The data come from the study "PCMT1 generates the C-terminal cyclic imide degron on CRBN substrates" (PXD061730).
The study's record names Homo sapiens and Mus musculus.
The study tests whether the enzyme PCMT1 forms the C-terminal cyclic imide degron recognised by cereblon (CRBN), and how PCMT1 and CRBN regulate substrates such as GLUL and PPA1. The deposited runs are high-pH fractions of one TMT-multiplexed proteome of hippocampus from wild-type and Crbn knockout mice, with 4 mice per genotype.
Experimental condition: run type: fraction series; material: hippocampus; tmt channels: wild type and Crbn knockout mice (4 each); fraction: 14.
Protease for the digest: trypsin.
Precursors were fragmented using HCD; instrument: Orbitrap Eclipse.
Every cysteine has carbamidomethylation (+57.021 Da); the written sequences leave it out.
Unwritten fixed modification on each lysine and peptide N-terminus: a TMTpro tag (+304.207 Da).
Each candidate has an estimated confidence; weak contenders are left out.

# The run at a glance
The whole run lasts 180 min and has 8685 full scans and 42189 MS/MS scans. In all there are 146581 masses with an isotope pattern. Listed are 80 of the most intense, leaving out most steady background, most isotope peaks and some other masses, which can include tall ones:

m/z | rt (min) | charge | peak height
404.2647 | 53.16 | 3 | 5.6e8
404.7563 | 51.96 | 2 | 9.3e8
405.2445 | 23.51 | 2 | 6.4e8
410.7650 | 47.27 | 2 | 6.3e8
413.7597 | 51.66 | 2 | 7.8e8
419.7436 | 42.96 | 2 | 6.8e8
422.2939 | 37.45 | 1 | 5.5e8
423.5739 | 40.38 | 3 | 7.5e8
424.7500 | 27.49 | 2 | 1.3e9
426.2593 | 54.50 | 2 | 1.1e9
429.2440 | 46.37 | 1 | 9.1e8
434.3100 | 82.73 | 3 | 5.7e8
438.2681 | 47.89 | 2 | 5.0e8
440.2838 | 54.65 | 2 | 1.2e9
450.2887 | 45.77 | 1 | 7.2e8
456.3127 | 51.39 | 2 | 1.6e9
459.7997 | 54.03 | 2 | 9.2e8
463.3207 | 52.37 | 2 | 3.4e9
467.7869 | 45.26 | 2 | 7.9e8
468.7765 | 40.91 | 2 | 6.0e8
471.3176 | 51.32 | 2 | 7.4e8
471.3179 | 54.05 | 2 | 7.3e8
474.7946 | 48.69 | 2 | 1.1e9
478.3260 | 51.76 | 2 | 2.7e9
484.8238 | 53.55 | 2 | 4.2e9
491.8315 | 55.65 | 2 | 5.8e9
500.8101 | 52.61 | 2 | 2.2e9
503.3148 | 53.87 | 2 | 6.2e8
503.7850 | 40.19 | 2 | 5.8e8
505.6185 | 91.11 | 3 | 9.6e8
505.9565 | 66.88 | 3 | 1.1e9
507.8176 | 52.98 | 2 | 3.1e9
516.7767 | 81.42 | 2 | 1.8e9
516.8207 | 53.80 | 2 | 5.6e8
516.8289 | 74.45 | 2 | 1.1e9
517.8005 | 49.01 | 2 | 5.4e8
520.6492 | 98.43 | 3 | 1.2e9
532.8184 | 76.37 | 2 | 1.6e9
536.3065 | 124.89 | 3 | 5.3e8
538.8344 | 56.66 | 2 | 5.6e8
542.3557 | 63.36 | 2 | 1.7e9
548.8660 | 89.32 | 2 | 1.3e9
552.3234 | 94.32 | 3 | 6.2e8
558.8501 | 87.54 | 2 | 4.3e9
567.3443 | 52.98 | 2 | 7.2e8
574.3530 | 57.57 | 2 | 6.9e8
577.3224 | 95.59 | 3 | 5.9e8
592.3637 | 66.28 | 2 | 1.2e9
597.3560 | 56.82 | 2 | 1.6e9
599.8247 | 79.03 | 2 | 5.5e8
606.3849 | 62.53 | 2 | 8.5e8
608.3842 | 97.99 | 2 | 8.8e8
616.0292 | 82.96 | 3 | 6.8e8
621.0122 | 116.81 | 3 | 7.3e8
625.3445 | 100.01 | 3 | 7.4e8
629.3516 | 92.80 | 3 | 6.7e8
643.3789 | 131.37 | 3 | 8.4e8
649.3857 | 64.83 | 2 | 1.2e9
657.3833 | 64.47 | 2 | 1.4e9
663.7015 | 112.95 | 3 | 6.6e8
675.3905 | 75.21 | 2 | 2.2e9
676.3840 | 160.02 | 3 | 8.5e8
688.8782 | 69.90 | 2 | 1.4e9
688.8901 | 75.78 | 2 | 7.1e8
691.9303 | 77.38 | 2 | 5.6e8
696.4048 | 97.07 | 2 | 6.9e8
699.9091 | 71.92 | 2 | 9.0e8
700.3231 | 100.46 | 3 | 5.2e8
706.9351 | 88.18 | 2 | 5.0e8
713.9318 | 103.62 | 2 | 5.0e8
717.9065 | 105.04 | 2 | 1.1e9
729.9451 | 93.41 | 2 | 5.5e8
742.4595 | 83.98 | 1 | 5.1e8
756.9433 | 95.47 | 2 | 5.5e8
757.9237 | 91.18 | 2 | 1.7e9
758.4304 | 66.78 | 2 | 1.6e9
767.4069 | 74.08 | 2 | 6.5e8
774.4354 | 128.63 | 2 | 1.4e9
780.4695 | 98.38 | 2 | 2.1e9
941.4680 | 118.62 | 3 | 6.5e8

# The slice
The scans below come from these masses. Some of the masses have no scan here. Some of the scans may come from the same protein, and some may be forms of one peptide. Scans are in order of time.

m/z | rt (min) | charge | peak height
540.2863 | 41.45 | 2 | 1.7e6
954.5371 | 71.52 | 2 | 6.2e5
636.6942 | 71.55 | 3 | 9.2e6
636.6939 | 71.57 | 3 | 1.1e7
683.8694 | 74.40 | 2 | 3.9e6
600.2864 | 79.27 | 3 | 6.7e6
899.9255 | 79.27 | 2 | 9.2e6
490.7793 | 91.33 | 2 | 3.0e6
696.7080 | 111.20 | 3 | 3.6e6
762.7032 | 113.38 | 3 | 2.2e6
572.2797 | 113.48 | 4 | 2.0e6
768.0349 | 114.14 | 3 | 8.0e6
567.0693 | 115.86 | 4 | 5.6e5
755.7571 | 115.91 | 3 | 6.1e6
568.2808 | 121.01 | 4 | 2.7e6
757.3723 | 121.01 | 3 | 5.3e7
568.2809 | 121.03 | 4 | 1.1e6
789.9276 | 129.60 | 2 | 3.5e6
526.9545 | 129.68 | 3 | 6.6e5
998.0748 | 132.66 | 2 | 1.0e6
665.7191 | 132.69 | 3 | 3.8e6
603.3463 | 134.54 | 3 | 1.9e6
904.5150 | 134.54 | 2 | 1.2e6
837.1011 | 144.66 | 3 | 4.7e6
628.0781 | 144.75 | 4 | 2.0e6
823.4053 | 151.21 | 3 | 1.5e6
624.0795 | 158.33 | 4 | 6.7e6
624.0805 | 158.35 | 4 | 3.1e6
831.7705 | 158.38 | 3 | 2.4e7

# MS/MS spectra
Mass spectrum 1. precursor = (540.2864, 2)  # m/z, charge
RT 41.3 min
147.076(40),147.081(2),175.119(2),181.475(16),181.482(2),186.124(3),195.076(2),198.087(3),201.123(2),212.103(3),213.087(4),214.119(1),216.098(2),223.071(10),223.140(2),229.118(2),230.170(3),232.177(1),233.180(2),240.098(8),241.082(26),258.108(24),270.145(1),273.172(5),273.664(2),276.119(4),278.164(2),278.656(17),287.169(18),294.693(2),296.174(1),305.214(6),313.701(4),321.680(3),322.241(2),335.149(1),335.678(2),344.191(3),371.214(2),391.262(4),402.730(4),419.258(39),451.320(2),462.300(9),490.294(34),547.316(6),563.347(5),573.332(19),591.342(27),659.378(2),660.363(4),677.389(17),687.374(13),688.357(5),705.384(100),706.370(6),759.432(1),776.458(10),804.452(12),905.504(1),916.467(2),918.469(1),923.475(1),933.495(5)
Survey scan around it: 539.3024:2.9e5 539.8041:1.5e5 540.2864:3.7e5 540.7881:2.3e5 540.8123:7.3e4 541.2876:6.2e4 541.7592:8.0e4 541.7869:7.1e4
Fragment assignments: b(4) 705.38; y(1) 147.08; b(1) 419.26; b(2) 490.29; b(3) 591.34; y(2)-H2O 258.11; b(3)-H2O 573.33; a(4) 677.39; b(4)-H2O 687.37; b(5) 804.45; a(5) 776.46; a(2) 462.30; whole tag 305.21; a(3) 563.35; b(6) 933.50; b(4)-NH3 688.36; a(1) 391.26; y(2) 276.12; int. TN-H2O 198.09; int. NV-CO 186.12; int. VE 229.12; b(6)-NH3 916.47; int. TN 216.10; int. VE-CO 201.12; int. NV 214.12; a(6) 905.50
Candidates, best first:
1. NATNVEQ (secure, 99%)
Protein: Ras-related protein Rab-1A (Rab1a, P62821) (or a close relative)

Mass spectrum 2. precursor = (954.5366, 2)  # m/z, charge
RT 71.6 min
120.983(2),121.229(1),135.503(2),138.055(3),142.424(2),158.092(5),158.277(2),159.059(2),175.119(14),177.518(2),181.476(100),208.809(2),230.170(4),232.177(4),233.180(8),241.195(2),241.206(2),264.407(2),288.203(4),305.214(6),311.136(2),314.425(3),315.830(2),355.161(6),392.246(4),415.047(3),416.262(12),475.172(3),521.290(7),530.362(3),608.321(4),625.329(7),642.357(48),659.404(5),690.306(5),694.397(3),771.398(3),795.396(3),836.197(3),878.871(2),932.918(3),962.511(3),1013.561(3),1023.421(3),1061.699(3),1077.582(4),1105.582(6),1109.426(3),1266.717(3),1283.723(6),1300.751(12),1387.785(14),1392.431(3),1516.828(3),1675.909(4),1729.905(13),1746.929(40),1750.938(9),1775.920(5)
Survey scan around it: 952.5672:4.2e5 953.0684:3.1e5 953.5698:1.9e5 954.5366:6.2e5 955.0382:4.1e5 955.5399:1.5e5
Fragment assignments: y(5) 642.36; y(1) 175.12; y(9) 1387.79; y(3) 416.26; y(8) 1300.75; y(5)-NH3 625.33; b(2) 521.29; whole tag 305.21; y(8)-NH3 1283.72; int. PEQ 355.16; int. PKE 659.40; y(1)-NH3 158.09; y(2) 288.20; b(1) 392.25; b(3) 608.32; y(6) 771.40; y(10) 1516.83; int. PKEPEQ 1013.56; b(6) 1266.72; y(9) 2+ 694.40
Candidates, best first:
1. SESPKEPEQLR (secure, 99%)
Protein: Heterogeneous nuclear ribonucleoprotein A1 (Hnrnpa1, P49312) (or a close relative)

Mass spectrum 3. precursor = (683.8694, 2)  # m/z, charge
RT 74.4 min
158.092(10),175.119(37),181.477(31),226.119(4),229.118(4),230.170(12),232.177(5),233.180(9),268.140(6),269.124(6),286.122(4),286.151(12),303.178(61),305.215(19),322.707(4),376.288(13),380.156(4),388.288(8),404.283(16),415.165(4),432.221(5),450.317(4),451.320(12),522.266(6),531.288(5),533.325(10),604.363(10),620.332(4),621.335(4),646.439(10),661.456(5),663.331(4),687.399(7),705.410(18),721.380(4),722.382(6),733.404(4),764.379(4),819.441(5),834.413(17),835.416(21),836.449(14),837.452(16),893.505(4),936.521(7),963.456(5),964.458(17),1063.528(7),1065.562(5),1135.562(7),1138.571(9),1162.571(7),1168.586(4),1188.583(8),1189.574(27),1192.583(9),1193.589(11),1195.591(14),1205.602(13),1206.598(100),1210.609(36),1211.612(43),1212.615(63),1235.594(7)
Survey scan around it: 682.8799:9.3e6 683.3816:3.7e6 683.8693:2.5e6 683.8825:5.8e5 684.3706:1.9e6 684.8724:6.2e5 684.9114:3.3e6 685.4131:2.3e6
Fragment assignments: y(2) 303.18; y(1) 175.12; whole tag 305.22; b(4) 705.41; y(7) 834.41; b(1) 404.28; b(5) 836.45; a(1) 376.29; y(2)-NH3 286.15; b(2) 533.33; y(1)-NH3 158.09; b(3) 604.36; b(4)-H2O 687.40; y(3) 432.22; y(8) 963.46; y(4) 531.29
Candidates, best first:
1. VEATMVEQR (secure, 99%)
Protein: Small ribosomal subunit protein uS5m (Mrps5, Q99N87)

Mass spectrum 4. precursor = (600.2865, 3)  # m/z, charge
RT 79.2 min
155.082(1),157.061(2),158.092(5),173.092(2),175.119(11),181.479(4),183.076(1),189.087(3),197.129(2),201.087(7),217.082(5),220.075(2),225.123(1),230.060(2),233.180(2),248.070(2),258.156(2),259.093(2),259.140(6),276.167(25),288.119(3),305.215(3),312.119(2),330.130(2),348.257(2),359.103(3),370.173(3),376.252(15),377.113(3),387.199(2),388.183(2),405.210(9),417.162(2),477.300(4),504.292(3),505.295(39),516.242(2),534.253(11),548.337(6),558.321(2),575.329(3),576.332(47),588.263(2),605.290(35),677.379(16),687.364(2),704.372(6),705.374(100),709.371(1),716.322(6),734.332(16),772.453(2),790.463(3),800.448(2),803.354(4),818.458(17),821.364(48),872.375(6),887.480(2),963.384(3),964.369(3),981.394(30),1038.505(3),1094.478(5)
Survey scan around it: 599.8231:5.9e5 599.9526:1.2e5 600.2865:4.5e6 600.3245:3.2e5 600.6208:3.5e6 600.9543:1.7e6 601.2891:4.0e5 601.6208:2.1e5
Fragment assignments: b(4) 705.37; y(7) 821.36; b(3) 576.33; b(2) 505.30; y(5) 605.29; y(8) 981.39; y(2) 276.17; b(5) 818.46; a(4) 677.38; y(6) 734.33; b(1) 376.25; y(1) 175.12; y(4) 534.25; y(3) 405.21; int. EA 201.09; y(6)-H2O 716.32; a(3) 548.34; y(2)-NH3 259.14; y(9) 1094.48; y(1)-NH3 158.09; int. SE 217.08; y(7)-H2O 803.35; a(2) 477.30; int. CSE 377.11; int. CSE-H2O 359.10; a(5) 790.46; y(8)-H2O 963.38; y(8)-NH3 964.37; whole tag 305.22; int. SE-CO 189.09; int. SEA 288.12; int. CS-CO 220.08; a(1) 348.26; y(4)-H2O 516.24; int. CS 248.07; int. EAE 330.13; int. EA-CO 173.09; b(4)-H2O 687.36; y(2)-H2O 258.16; int. EAE-H2O 312.12; int. CS-H2O 230.06; y(3)-H2O 387.20; int. EE 259.09; b(5)-H2O 800.45; b(3)-H2O 558.32; int. SEAE 417.16; y(3)-NH3 388.18; y(5)-NH3 588.26; int. EA-H2O 183.08
Candidates, best first:
1. AEAELCSEAEETR (secure, 99%)
Protein: Myosin-14 (Myh14, Q6URW6)

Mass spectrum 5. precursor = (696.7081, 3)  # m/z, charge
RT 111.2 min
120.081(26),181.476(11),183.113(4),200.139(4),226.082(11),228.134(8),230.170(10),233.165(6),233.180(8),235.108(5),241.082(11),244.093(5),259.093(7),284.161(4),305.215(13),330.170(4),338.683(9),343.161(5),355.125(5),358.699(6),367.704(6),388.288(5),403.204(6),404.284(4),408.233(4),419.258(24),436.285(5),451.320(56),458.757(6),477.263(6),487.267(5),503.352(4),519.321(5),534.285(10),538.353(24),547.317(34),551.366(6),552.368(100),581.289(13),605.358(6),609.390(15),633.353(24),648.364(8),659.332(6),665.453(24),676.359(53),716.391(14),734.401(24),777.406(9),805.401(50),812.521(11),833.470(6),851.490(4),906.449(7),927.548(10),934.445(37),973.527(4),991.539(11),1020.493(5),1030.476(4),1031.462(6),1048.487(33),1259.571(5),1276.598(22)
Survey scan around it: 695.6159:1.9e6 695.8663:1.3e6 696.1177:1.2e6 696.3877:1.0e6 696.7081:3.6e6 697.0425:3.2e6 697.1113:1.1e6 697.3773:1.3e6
Fragment assignments: y(2) 552.37; y(1) 451.32; b(3) 676.36; b(4) 805.40; b(5) 934.45; b(2) 547.32; b(6) 1048.49; immonium F 120.08; b(1) 419.26; y(8)-H2O 2+ 633.35; y(3) 665.45; b(8) 1276.60; whole tag 305.22; int. EE-H2O 241.08; int. EN-H2O 226.08; y(4) 812.52; y(5) 927.55; a(4) 777.41; a(3) 648.36; int. NL 228.13; int. EE 259.09; a(5) 906.45; b(3)-NH3 659.33; b(6)-NH3 1031.46; b(8)-NH3 1259.57; int. EN 244.09; a(6) 1020.49; a(2) 519.32; int. NLD 343.16; int. NL-CO 200.14; b(6)-H2O 1030.48
Candidates, best first:
1. NQEEENLDFITK (secure, 99%)
Protein: Zinc-regulated GTPase metalloprotein activator 1 (Zng1, Q8VEH6)

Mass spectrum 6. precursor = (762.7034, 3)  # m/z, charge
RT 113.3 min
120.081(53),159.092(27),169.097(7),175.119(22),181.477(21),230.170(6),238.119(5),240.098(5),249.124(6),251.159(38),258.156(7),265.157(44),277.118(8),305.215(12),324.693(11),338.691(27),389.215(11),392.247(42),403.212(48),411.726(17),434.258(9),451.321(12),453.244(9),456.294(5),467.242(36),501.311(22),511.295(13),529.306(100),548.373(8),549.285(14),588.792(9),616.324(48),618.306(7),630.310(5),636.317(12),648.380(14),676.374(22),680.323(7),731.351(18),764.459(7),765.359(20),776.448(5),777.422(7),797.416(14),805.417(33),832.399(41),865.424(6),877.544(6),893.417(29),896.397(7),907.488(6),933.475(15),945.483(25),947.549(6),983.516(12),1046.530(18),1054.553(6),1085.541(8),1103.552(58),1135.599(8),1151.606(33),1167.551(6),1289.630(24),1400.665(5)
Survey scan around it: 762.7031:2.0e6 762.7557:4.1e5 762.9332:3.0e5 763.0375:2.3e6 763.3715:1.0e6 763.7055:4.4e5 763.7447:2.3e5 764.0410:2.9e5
Fragment assignments: b(2) 529.31; y(10)-CH4SO 1103.55; immonium F 120.08; y(5)-CH4SO 616.32; b(4) 2+ 403.21; b(2) 2+ 265.16; b(1) 392.25; y(7)-CH4SO 832.40; b(5) 2+ 467.24; b(4) 805.42; immonium W 159.09; b(3) 2+ 338.69; y(8)-CH4SO 945.48; y(11)-CH4SO 1289.63; a(2) 501.31; y(1) 175.12; b(3) 676.37; y(9)-CH4SO 1046.53; y(6)-CH4SO 731.35; b(5) 933.48; a(3) 648.38; b(2)-H2O 511.30; whole tag 305.22; b(7) 2+ 588.79; int. FE 277.12; a(4) 777.42; y(7) 896.40; y(5) 680.32; y(2)-CH4SO 258.16; y(10) 1167.55; int. FE-CO 249.12; y(4)-CH4SO 456.29; b(8)-H2O 2+ 630.31
Candidates, best first:
1. SHFEQWGTLTDCVVM[+15.9949]R (secure, 99%)
Protein: Heterogeneous nuclear ribonucleoprotein A1 (Hnrnpa1, P49312) (or a close relative)

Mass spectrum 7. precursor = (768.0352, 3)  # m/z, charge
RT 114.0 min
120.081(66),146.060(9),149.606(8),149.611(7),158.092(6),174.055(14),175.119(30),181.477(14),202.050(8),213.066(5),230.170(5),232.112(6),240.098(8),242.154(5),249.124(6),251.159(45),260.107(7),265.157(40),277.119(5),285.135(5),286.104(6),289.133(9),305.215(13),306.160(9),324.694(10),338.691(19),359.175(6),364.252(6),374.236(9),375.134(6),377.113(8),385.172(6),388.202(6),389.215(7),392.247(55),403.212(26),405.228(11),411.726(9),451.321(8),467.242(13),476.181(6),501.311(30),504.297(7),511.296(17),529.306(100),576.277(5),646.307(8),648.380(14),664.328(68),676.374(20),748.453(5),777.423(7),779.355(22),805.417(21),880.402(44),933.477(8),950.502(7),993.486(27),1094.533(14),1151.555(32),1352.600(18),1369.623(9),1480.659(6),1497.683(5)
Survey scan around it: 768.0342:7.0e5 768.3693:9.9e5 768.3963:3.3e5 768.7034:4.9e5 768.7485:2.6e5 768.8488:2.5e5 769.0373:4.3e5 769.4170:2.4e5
Against scan 6, this peptide measures about 16.00 Da heavier. Recurring here: scan 6's b(2) 2+, b(3), b(3) 2+, b(4), b(4) 2+, b(5), b(5) 2+ and y(1).
Fragment assignments: b(2) 529.31; y(5) 664.33; immonium F 120.08; b(1) 392.25; y(7) 880.40; b(2) 2+ 265.16; b(6) 1151.56; y(1) 175.12; a(2) 501.31; y(8) 993.49; b(4) 2+ 403.21; y(6) 779.36; b(4) 805.42; b(3) 676.37; b(3) 2+ 338.69; y(11)-NH3 1352.60; b(2)-H2O 511.30; y(9) 1094.53; a(3) 648.38; whole tag 305.22; b(5) 2+ 467.24; y(3) 405.23; y(2)-NH3 289.13; y(11) 1369.62; y(2) 306.16; int. TDC 377.11; b(8)-H2O 2+ 646.31; b(5) 933.48; int. CV 260.11; a(4) 777.42; y(4) 504.30; int. CVV 359.18; y(3)-NH3 388.20; a(1) 364.25; y(12)-NH3 1480.66; int. CV-CO 232.11; int. EQW[+31.9898] 476.18; int. FE-CO 249.12; int. DCV 375.13; y(1)-NH3 158.09; y(12) 1497.68; b(6) 2+ 576.28; int. HF 285.14; int. FE 277.12
Candidates, best first:
1. SHFEQW[+31.9898]GTLTDCVVMR (probable, 90%)
Protein: Heterogeneous nuclear ribonucleoprotein A1 (Hnrnpa1, P49312) (or a close relative)

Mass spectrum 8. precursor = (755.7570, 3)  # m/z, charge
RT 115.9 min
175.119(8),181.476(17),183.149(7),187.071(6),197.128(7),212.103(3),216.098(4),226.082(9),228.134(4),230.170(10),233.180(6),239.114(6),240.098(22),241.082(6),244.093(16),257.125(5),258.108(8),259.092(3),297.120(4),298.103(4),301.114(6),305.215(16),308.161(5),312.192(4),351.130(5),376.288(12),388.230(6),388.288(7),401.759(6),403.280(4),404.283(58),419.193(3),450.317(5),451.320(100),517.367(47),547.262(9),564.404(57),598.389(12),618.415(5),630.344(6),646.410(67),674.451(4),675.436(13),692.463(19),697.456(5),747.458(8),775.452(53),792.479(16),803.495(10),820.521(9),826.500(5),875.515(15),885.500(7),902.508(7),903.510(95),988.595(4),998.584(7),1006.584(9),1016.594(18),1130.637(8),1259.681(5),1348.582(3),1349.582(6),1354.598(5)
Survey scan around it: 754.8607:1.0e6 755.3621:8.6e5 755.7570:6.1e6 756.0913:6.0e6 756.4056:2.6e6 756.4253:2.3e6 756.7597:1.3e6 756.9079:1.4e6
Fragment assignments: y(1) 451.32; b(5) 903.51; b(3) 646.41; b(1) 404.28; y(2) 564.40; b(4) 775.45; b(2) 517.37; int. EQ-H2O 240.10; y(3) 692.46; b(6) 1016.59; whole tag 305.22; int. NE 244.09; a(5) 875.52; y(3)-NH3 675.44; a(1) 376.29; y(4)-NH3 803.50; int. NE-H2O 226.08; y(6) 1006.58; y(4) 820.52; a(4) 747.46; int. EQ 258.11; b(7) 1130.64; b(5)-H2O 885.50; b(6)-H2O 998.58; int. EE-H2O 241.08; int. EG 187.07; int. NEG 301.11; a(3) 618.42; int. QQ 257.13; b(8) 1259.68; a(6) 988.60; int. IN 228.13; y(3)-H2O 674.45; int. NE-CO 216.10; int. EE 259.09
Candidates, best first:
1. VLEEQINEGEQQLK (secure, 99%)
Protein: Sorting nexin-4 (Snx4, Q91YJ2)

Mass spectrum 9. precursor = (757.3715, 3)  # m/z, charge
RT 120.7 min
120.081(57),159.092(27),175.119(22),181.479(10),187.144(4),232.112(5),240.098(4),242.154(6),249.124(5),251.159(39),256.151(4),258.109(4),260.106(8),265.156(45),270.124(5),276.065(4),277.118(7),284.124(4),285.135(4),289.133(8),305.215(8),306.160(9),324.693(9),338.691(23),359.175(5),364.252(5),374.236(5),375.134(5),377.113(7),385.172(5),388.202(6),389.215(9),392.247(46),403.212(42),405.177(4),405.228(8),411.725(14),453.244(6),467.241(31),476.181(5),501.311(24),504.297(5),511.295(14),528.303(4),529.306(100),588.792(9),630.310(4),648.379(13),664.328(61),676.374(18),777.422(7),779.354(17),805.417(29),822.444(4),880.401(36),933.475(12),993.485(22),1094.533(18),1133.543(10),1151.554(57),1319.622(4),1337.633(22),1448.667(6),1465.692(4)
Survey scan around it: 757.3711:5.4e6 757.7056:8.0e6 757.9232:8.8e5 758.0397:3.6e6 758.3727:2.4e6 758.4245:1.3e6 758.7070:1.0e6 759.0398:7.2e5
Relative to scan 6, the neutral mass is about 16.00 Da lighter. Shared peaks include scan 6's b(3), b(3) 2+, b(4), b(4) 2+, b(5), b(5) 2+, b(7) 2+ and y(1). Shifted by that mass: scan 6's y(5) to 664.33, y(7) to 880.40, y(10) to 1151.55.
Fragment assignments: b(2) 529.31; y(5) 664.33; immonium F 120.08; y(10) 1151.55; b(1) 392.25; b(2) 2+ 265.16; b(4) 2+ 403.21; y(7) 880.40; b(5) 2+ 467.24; b(4) 805.42; immonium W 159.09; a(2) 501.31; b(3) 2+ 338.69; y(11) 1337.63; y(1) 175.12; y(8) 993.49; b(3) 676.37; y(9) 1094.53; y(6) 779.35; b(2)-H2O 511.30; a(3) 648.38; b(5) 933.48; y(10)-H2O 1133.54; b(7) 2+ 588.79; y(2) 306.16; y(3) 405.23; y(2)-NH3 289.13; whole tag 305.22; int. CV 260.11; int. FE 277.12; int. TDC 377.11; a(4) 777.42; y(3)-NH3 388.20; y(12)-NH3 1448.67; int. CVV 359.18; y(4) 504.30; int. CV-CO 232.11; int. DCV 375.13; int. FE-CO 249.12; a(1) 364.25; int. TDCV 476.18; b(2)-H2O 2+ 256.15; int. DC 276.07; int. FEQ 405.18; int. EQ 258.11; y(12) 1465.69; b(8)-H2O 2+ 630.31; int. EQ-H2O 240.10; int. HF 285.14; y(11)-H2O 1319.62
Candidates, best first:
1. SHFEQWGTLTDCVVMR (secure, 99%)
Protein: Heterogeneous nuclear ribonucleoprotein A1 (Hnrnpa1, P49312) (or a close relative)

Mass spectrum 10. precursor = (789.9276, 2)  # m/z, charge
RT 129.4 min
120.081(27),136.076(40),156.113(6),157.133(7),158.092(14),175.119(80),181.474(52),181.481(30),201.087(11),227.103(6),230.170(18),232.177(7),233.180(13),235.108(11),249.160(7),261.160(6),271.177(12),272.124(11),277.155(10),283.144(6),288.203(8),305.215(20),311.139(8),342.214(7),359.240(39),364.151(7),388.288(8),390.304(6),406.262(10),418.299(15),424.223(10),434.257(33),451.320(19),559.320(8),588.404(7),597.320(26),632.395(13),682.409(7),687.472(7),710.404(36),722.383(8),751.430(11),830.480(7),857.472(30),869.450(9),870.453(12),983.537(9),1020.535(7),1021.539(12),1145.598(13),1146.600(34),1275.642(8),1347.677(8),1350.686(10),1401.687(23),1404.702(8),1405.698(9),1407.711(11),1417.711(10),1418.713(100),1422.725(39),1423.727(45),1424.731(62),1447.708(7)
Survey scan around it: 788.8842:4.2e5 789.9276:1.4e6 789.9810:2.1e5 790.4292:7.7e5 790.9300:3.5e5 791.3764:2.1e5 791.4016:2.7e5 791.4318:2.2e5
Fragment assignments: y(1) 175.12; immonium Y 136.08; y(3) 359.24; b(3) 710.40; b(1) 434.26; b(4) 857.47; immonium F 120.08; b(2) 597.32; whole tag 305.22; y(1)-NH3 158.09; y(9) 1145.60; y(2)-NH3 271.18; int. AEA 272.12; a(1) 406.26; int. YLF 424.22; y(7) 869.45; y(2) 288.20; y(5) 559.32; y(6) 722.38; a(3) 682.41; y(3)-NH3 342.21; int. YAE 364.15; b(5) 1020.54
Candidates, best first:
1. EYLFYAEALR (secure, 99%)
Protein: Sorting nexin-4 (Snx4, Q91YJ2)

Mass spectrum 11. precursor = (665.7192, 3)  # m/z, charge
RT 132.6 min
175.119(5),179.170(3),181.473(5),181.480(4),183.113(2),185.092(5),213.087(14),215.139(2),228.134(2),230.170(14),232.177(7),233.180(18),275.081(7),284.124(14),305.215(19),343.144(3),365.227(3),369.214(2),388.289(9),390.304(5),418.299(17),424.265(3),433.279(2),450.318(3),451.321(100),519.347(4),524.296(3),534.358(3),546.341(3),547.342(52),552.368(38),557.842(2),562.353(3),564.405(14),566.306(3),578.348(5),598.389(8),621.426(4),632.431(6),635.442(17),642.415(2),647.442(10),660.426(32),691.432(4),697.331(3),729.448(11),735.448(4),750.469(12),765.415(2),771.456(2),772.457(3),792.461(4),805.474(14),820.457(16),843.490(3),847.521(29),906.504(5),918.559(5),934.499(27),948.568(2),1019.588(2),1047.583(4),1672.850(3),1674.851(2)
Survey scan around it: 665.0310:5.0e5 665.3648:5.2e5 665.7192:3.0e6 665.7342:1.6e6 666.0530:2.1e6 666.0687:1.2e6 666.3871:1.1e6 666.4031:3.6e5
Fragment assignments: y(1) 451.32; b(2) 547.34; b(3) 660.43; y(5) 847.52; b(5) 934.50; whole tag 305.22; b(1) 418.30; y(3) 635.44; b(4) 820.46; y(2) 564.41; int. PD 213.09; int. PDA 284.12; y(4) 750.47; int. CN 275.08; a(3) 632.43; int. PD-CO 185.09; a(5) 906.50; a(1) 390.30; a(4) 792.46; b(6) 1047.58; a(2) 519.35; y(5) 2+ 424.27; int. LT 215.14; b(3)-H2O 642.42; y(6) 948.57; a(6) 1019.59; int. NL 228.13
Candidates, best first:
1. LEICNLTPDALK (secure, 99%)
Protein: Calpain-1 catalytic subunit (Capn1, O35350)
Another precursor seems to contribute: SVSLNLLQTHFK [z=3] - b(3) 578.35; y(2) 598.39; b(4) 691.43; y(3) 735.45; b(5) 805.47; b(6) 918.56

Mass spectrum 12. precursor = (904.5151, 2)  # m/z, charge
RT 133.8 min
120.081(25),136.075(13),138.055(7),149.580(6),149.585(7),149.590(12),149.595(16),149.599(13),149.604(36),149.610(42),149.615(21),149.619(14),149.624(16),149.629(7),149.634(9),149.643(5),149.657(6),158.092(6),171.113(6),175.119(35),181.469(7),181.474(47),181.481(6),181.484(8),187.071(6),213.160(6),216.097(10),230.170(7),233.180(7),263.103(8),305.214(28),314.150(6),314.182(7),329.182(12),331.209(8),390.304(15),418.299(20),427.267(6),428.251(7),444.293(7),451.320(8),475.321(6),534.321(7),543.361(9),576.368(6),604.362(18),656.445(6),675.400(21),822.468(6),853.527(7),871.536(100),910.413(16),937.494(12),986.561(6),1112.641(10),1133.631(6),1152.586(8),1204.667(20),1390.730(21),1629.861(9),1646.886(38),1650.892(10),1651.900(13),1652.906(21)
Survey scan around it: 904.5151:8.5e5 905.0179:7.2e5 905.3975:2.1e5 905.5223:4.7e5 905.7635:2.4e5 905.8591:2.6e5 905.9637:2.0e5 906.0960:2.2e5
Fragment assignments: y(8) 871.54; y(1) 175.12; whole tag 305.21; immonium F 120.08; b(4) 675.40; y(13) 1390.73; y(11) 1204.67; b(1) 418.30; b(3) 604.36; a(1) 390.30; int. SQL 329.18; b(6) 937.49; int. SQ 216.10; y(5) 543.36; int. FD 263.10; y(3) 331.21; b(8) 1152.59; y(8)-H2O 853.53; y(3)-NH3 314.18; y(4) 444.29; int. SQLV 428.25; a(3) 576.37; int. GE 187.07; y(4)-NH3 427.27; b(5) 822.47; y(10) 1133.63; b(2) 475.32; y(9) 986.56; y(6) 656.45; int. LV 213.16; y(1)-NH3 158.09; int. IG 171.11
Candidates, best first:
1. LGEAFDSQLVIGVR (secure, 99%)
Protein: Cullin-5 (Cul5, Q9D5V5)

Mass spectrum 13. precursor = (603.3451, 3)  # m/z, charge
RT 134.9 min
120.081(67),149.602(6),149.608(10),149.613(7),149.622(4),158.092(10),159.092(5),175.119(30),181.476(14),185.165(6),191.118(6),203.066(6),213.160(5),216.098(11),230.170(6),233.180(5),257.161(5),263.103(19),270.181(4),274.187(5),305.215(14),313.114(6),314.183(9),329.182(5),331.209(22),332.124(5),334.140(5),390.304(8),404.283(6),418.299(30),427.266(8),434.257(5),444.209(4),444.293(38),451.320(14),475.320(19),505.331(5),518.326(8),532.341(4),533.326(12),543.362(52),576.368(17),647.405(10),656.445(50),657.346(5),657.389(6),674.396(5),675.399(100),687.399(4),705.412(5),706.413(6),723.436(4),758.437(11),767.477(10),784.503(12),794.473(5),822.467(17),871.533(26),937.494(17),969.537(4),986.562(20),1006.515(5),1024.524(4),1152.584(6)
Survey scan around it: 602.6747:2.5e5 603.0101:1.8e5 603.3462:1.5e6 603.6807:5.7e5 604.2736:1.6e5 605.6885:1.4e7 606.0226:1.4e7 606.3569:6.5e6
The same neutral mass as scan 12, in a different charge state. The peaks in common include scan 12's b(8), y(1), y(3), y(4), y(5), y(6), y(8) and y(9).
Fragment assignments: b(4) 675.40; immonium F 120.08; y(5) 543.36; y(6) 656.45; y(4) 444.29; b(1) 418.30; y(1) 175.12; y(8) 871.53; y(3) 331.21; y(9) 986.56; int. FD 263.10; b(2) 475.32; b(6) 937.49; a(3) 576.37; b(5) 822.47; whole tag 305.22; y(7) 784.50; int. SQ 216.10; a(4) 647.41; y(7)-NH3 767.48; y(1)-NH3 158.09; y(3)-NH3 314.18; y(4)-NH3 427.27; a(1) 390.30; int. LV-CO 185.17; b(8) 1152.58; int. DS 203.07; b(4)-H2O 657.39; a(5) 794.47; int. LV 213.16; int. AFD 334.14; y(2)-NH3 257.16; y(2) 274.19; b(7)-H2O 1006.52; int. SQL 329.18; b(7) 1024.52; y(9)-NH3 969.54; int. DSQL 444.21; int. VIG 270.18
Candidates, best first:
1. LGEAFDSQLVIGVR (secure, 99%)
Protein: Cullin-5 (Cul5, Q9D5V5)

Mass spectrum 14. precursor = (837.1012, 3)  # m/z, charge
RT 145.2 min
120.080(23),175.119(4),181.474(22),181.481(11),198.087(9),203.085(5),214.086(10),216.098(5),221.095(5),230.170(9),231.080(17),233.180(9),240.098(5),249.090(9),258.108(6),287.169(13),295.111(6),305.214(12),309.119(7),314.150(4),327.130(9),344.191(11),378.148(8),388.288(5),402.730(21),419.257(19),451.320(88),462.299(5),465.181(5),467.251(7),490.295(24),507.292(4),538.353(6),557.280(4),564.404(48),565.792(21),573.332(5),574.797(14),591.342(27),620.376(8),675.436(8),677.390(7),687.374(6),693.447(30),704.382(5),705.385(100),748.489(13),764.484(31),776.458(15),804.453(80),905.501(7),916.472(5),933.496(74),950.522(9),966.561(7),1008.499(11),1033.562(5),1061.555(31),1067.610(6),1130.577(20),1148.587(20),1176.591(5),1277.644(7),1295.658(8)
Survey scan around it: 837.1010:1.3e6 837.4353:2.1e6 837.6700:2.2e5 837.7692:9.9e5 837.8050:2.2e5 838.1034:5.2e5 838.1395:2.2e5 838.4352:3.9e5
Against scan 1, this peptide measures about 1429.72 Da heavier. Recurring here: scan 1's b(1), b(2), b(3), b(4), b(5) and b(6).
Fragment assignments: b(4) 705.39; y(1) 451.32; b(5) 804.45; b(6) 933.50; y(2) 564.40; y(4) 764.48; b(7) 1061.56; y(3) 693.45; b(3) 591.34; b(2) 490.30; immonium F 120.08; b(8)-H2O 1130.58; b(8) 1148.59; b(1) 419.26; int. M[+15.9949]T-H2O 231.08; a(5) 776.46; whole tag 305.21; int. TN-H2O 198.09; int. M[+15.9949]T 249.09; y(3)-H2O 675.44; b(9) 1295.66; b(9)-H2O 1277.64; y(6) 966.56; a(4) 677.39; a(6) 905.50; int. FM[+15.9949] 295.11; b(4)-H2O 687.37; y(7) 1067.61; int. EQ 258.11; int. EQ-H2O 240.10; a(7) 1033.56; b(6)-NH3 916.47; int. MA 203.09; a(2) 462.30; int. M[+15.9949]T-CO 221.10; int. TN 216.10; b(3)-H2O 573.33
Candidates, best first:
1. NATNVEQSFM[+15.9949]TMAAEIK (secure, 98%)
Protein: Ras-related protein Rab-1A (Rab1a, P62821)

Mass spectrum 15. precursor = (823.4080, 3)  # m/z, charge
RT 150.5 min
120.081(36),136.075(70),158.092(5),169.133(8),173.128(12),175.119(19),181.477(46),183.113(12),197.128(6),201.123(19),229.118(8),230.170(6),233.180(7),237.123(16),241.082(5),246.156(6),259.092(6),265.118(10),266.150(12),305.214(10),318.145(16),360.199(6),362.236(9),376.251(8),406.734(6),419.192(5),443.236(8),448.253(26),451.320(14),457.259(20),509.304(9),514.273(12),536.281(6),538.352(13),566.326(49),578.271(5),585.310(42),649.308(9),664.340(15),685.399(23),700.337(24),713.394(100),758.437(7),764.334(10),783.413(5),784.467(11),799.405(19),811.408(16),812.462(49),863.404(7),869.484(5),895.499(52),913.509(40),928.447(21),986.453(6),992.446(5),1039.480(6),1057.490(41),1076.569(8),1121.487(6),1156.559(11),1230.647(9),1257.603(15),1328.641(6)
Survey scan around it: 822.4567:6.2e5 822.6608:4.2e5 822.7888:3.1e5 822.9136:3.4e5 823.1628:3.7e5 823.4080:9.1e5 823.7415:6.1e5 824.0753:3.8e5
Fragment assignments: b(4) 713.39; immonium Y 136.08; b(6)-H2O 895.50; b(3) 566.33; b(5) 812.46; y(6)-CH4SO 585.31; y(10)-CH4SO 1057.49; b(6) 913.51; immonium F 120.08; y(7)-CH4SO 700.34; a(4) 685.40; y(9)-CH4SO 928.45; y(8)-CH4SO 799.41; int. VT 201.12; y(1) 175.12; int. TY-CO 237.12; y(12)-CH4SO 1257.60; y(5)-CH4SO 514.27; int. VT-CO 173.13; int. VT-H2O 183.11; a(5) 784.47; y(11)-CH4SO 1156.56; int. TY 265.12; y(7) 764.33; whole tag 305.21; b(2) 509.30; b(1) 362.24; y(6) 649.31; b(9)-H2O 1230.65; y(4)-CH4SO 443.24; b(7) 1076.57; int. VE 229.12; y(8) 863.40; y(13)-CH4SO 1328.64; int. EE 259.09; y(3) 360.20; y(10) 1121.49; y(2) 246.16; y(5) 578.27; int. EE-H2O 241.08; y(1)-NH3 158.09; y(9) 992.45
Candidates, best first:
1. GFGFVTYATVEEVDAAM[+15.9949]NAR (secure, 99%)
Protein: Heterogeneous nuclear ribonucleoprotein A1 (Hnrnpa1, P49312) (or a close relative)

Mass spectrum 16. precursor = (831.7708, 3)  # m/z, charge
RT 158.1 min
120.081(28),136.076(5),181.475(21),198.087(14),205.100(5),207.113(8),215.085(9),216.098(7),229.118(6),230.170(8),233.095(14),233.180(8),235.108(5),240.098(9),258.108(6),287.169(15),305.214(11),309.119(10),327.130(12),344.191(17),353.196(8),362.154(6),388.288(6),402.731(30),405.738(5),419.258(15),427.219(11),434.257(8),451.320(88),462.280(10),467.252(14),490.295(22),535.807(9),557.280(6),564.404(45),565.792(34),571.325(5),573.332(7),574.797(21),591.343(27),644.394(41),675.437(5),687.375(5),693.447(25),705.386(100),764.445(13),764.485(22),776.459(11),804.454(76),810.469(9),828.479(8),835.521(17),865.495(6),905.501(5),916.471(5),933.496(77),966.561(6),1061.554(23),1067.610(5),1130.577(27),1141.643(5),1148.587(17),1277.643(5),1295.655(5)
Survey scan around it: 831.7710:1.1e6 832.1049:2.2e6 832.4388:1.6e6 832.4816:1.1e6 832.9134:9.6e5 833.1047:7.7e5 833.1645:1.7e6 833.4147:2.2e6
Compared with scan 14, the neutral mass is about 15.99 Da lighter. Recurring here: scan 14's b(8), b(9), y(1), y(2), y(3), y(4), y(6) and y(7).
Fragment assignments: b(4) 705.39; y(1) 451.32; b(6) 933.50; b(5) 804.45; y(2) 564.40; immonium F 120.08; b(8)-H2O 1130.58; b(3) 591.34; y(3) 693.45; b(7) 1061.55; y(4) 764.49; b(2) 490.30; b(8) 1148.59; y(5) 835.52; b(1) 419.26; int. TN-H2O 198.09; int. MT 233.10; a(5) 776.46; whole tag 305.21; int. MT-H2O 215.09; int. EQ-H2O 240.10; int. SF-CO 207.11; int. TN 216.10; b(3)-H2O 573.33; int. EQ 258.11; y(6) 966.56; int. VE 229.12; y(3)-H2O 675.44; int. SF 235.11; y(7) 1067.61; int. MT-CO 205.10; b(9) 1295.66; b(4)-H2O 687.38; b(6)-NH3 916.47; a(6) 905.50; b(9)-H2O 1277.64
Candidates, best first:
1. NATNVEQSFMTMAAEIK (secure, 99%)
Protein: Ras-related protein Rab-1A (Rab1a, P62821)
Another precursor seems to contribute: EPLPSLEAVYLITPSEK [z=3] - b(3) 644.39; y(4) 764.45; b(5) 828.48; y(5) 865.50; b(8) 1141.64

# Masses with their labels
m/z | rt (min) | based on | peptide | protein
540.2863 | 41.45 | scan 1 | NATNVEQ | Rab1a (or a close relative)
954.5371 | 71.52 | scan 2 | SESPKEPEQLR | Hnrnpa1 (or a close relative)
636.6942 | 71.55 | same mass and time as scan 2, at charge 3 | SESPKEPEQLR | Hnrnpa1 (or a close relative)
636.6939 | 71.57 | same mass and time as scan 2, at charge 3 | SESPKEPEQLR | Hnrnpa1 (or a close relative)
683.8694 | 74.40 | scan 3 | VEATMVEQR | Mrps5
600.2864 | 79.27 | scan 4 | AEAELCSEAEETR | Myh14
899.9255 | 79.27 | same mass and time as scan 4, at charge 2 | AEAELCSEAEETR | Myh14
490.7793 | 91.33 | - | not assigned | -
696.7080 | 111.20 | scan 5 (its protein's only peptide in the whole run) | NQEEENLDFITK | Zng1 (rests on one peptide)
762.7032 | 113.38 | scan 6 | SHFEQWGTLTDCVVM[+15.9949]R | Hnrnpa1 (or a close relative)
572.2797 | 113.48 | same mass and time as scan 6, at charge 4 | SHFEQWGTLTDCVVM[+15.9949]R | Hnrnpa1 (or a close relative)
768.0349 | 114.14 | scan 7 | SHFEQW[+31.9898]GTLTDCVVMR | Hnrnpa1 (or a close relative)
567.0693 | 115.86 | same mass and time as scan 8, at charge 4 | VLEEQINEGEQQLK | Snx4
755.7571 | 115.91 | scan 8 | VLEEQINEGEQQLK | Snx4
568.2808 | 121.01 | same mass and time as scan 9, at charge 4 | SHFEQWGTLTDCVVMR | Hnrnpa1 (or a close relative)
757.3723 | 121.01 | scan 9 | SHFEQWGTLTDCVVMR | Hnrnpa1 (or a close relative)
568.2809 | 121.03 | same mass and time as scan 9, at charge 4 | SHFEQWGTLTDCVVMR | Hnrnpa1 (or a close relative)
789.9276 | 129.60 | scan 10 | EYLFYAEALR | Snx4
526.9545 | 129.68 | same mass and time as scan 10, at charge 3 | EYLFYAEALR | Snx4
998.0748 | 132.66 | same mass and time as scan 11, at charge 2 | LEICNLTPDALK | Capn1
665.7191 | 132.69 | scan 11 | LEICNLTPDALK | Capn1
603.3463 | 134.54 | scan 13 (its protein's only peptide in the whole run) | LGEAFDSQLVIGVR | Cul5 (rests on one peptide)
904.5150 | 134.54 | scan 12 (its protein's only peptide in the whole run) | LGEAFDSQLVIGVR | Cul5 (rests on one peptide)
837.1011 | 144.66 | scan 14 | NATNVEQSFM[+15.9949]TMAAEIK | Rab1a
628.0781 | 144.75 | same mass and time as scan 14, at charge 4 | NATNVEQSFM[+15.9949]TMAAEIK | Rab1a
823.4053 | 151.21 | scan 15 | GFGFVTYATVEEVDAAM[+15.9949]NAR | Hnrnpa1 (or a close relative)
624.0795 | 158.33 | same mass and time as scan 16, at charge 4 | NATNVEQSFMTMAAEIK | Rab1a
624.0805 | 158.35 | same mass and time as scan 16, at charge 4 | NATNVEQSFMTMAAEIK | Rab1a
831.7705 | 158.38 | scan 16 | NATNVEQSFMTMAAEIK | Rab1a

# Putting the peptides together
- Scans 1, 14 and 16: 2 peptides of Ras-related protein Rab-1A (Rab1a, P62821). These scans cover residues 157-173 of its 205 residues. 1 of the peptides could also come from a close relative.
- Scans 2, 6, 7, 9 and 15: 3 peptides of Heterogeneous nuclear ribonucleoprotein A1 (Hnrnpa1, P49312). These scans cover residues 4-14, 32-47 and 56-75 of its 320 residues. Each could also come from a close relative.
- Scans 8 and 10: 2 peptides of Sorting nexin-4 (Snx4, Q91YJ2). These scans cover residues 306-315 and 377-390 of its 450 residues.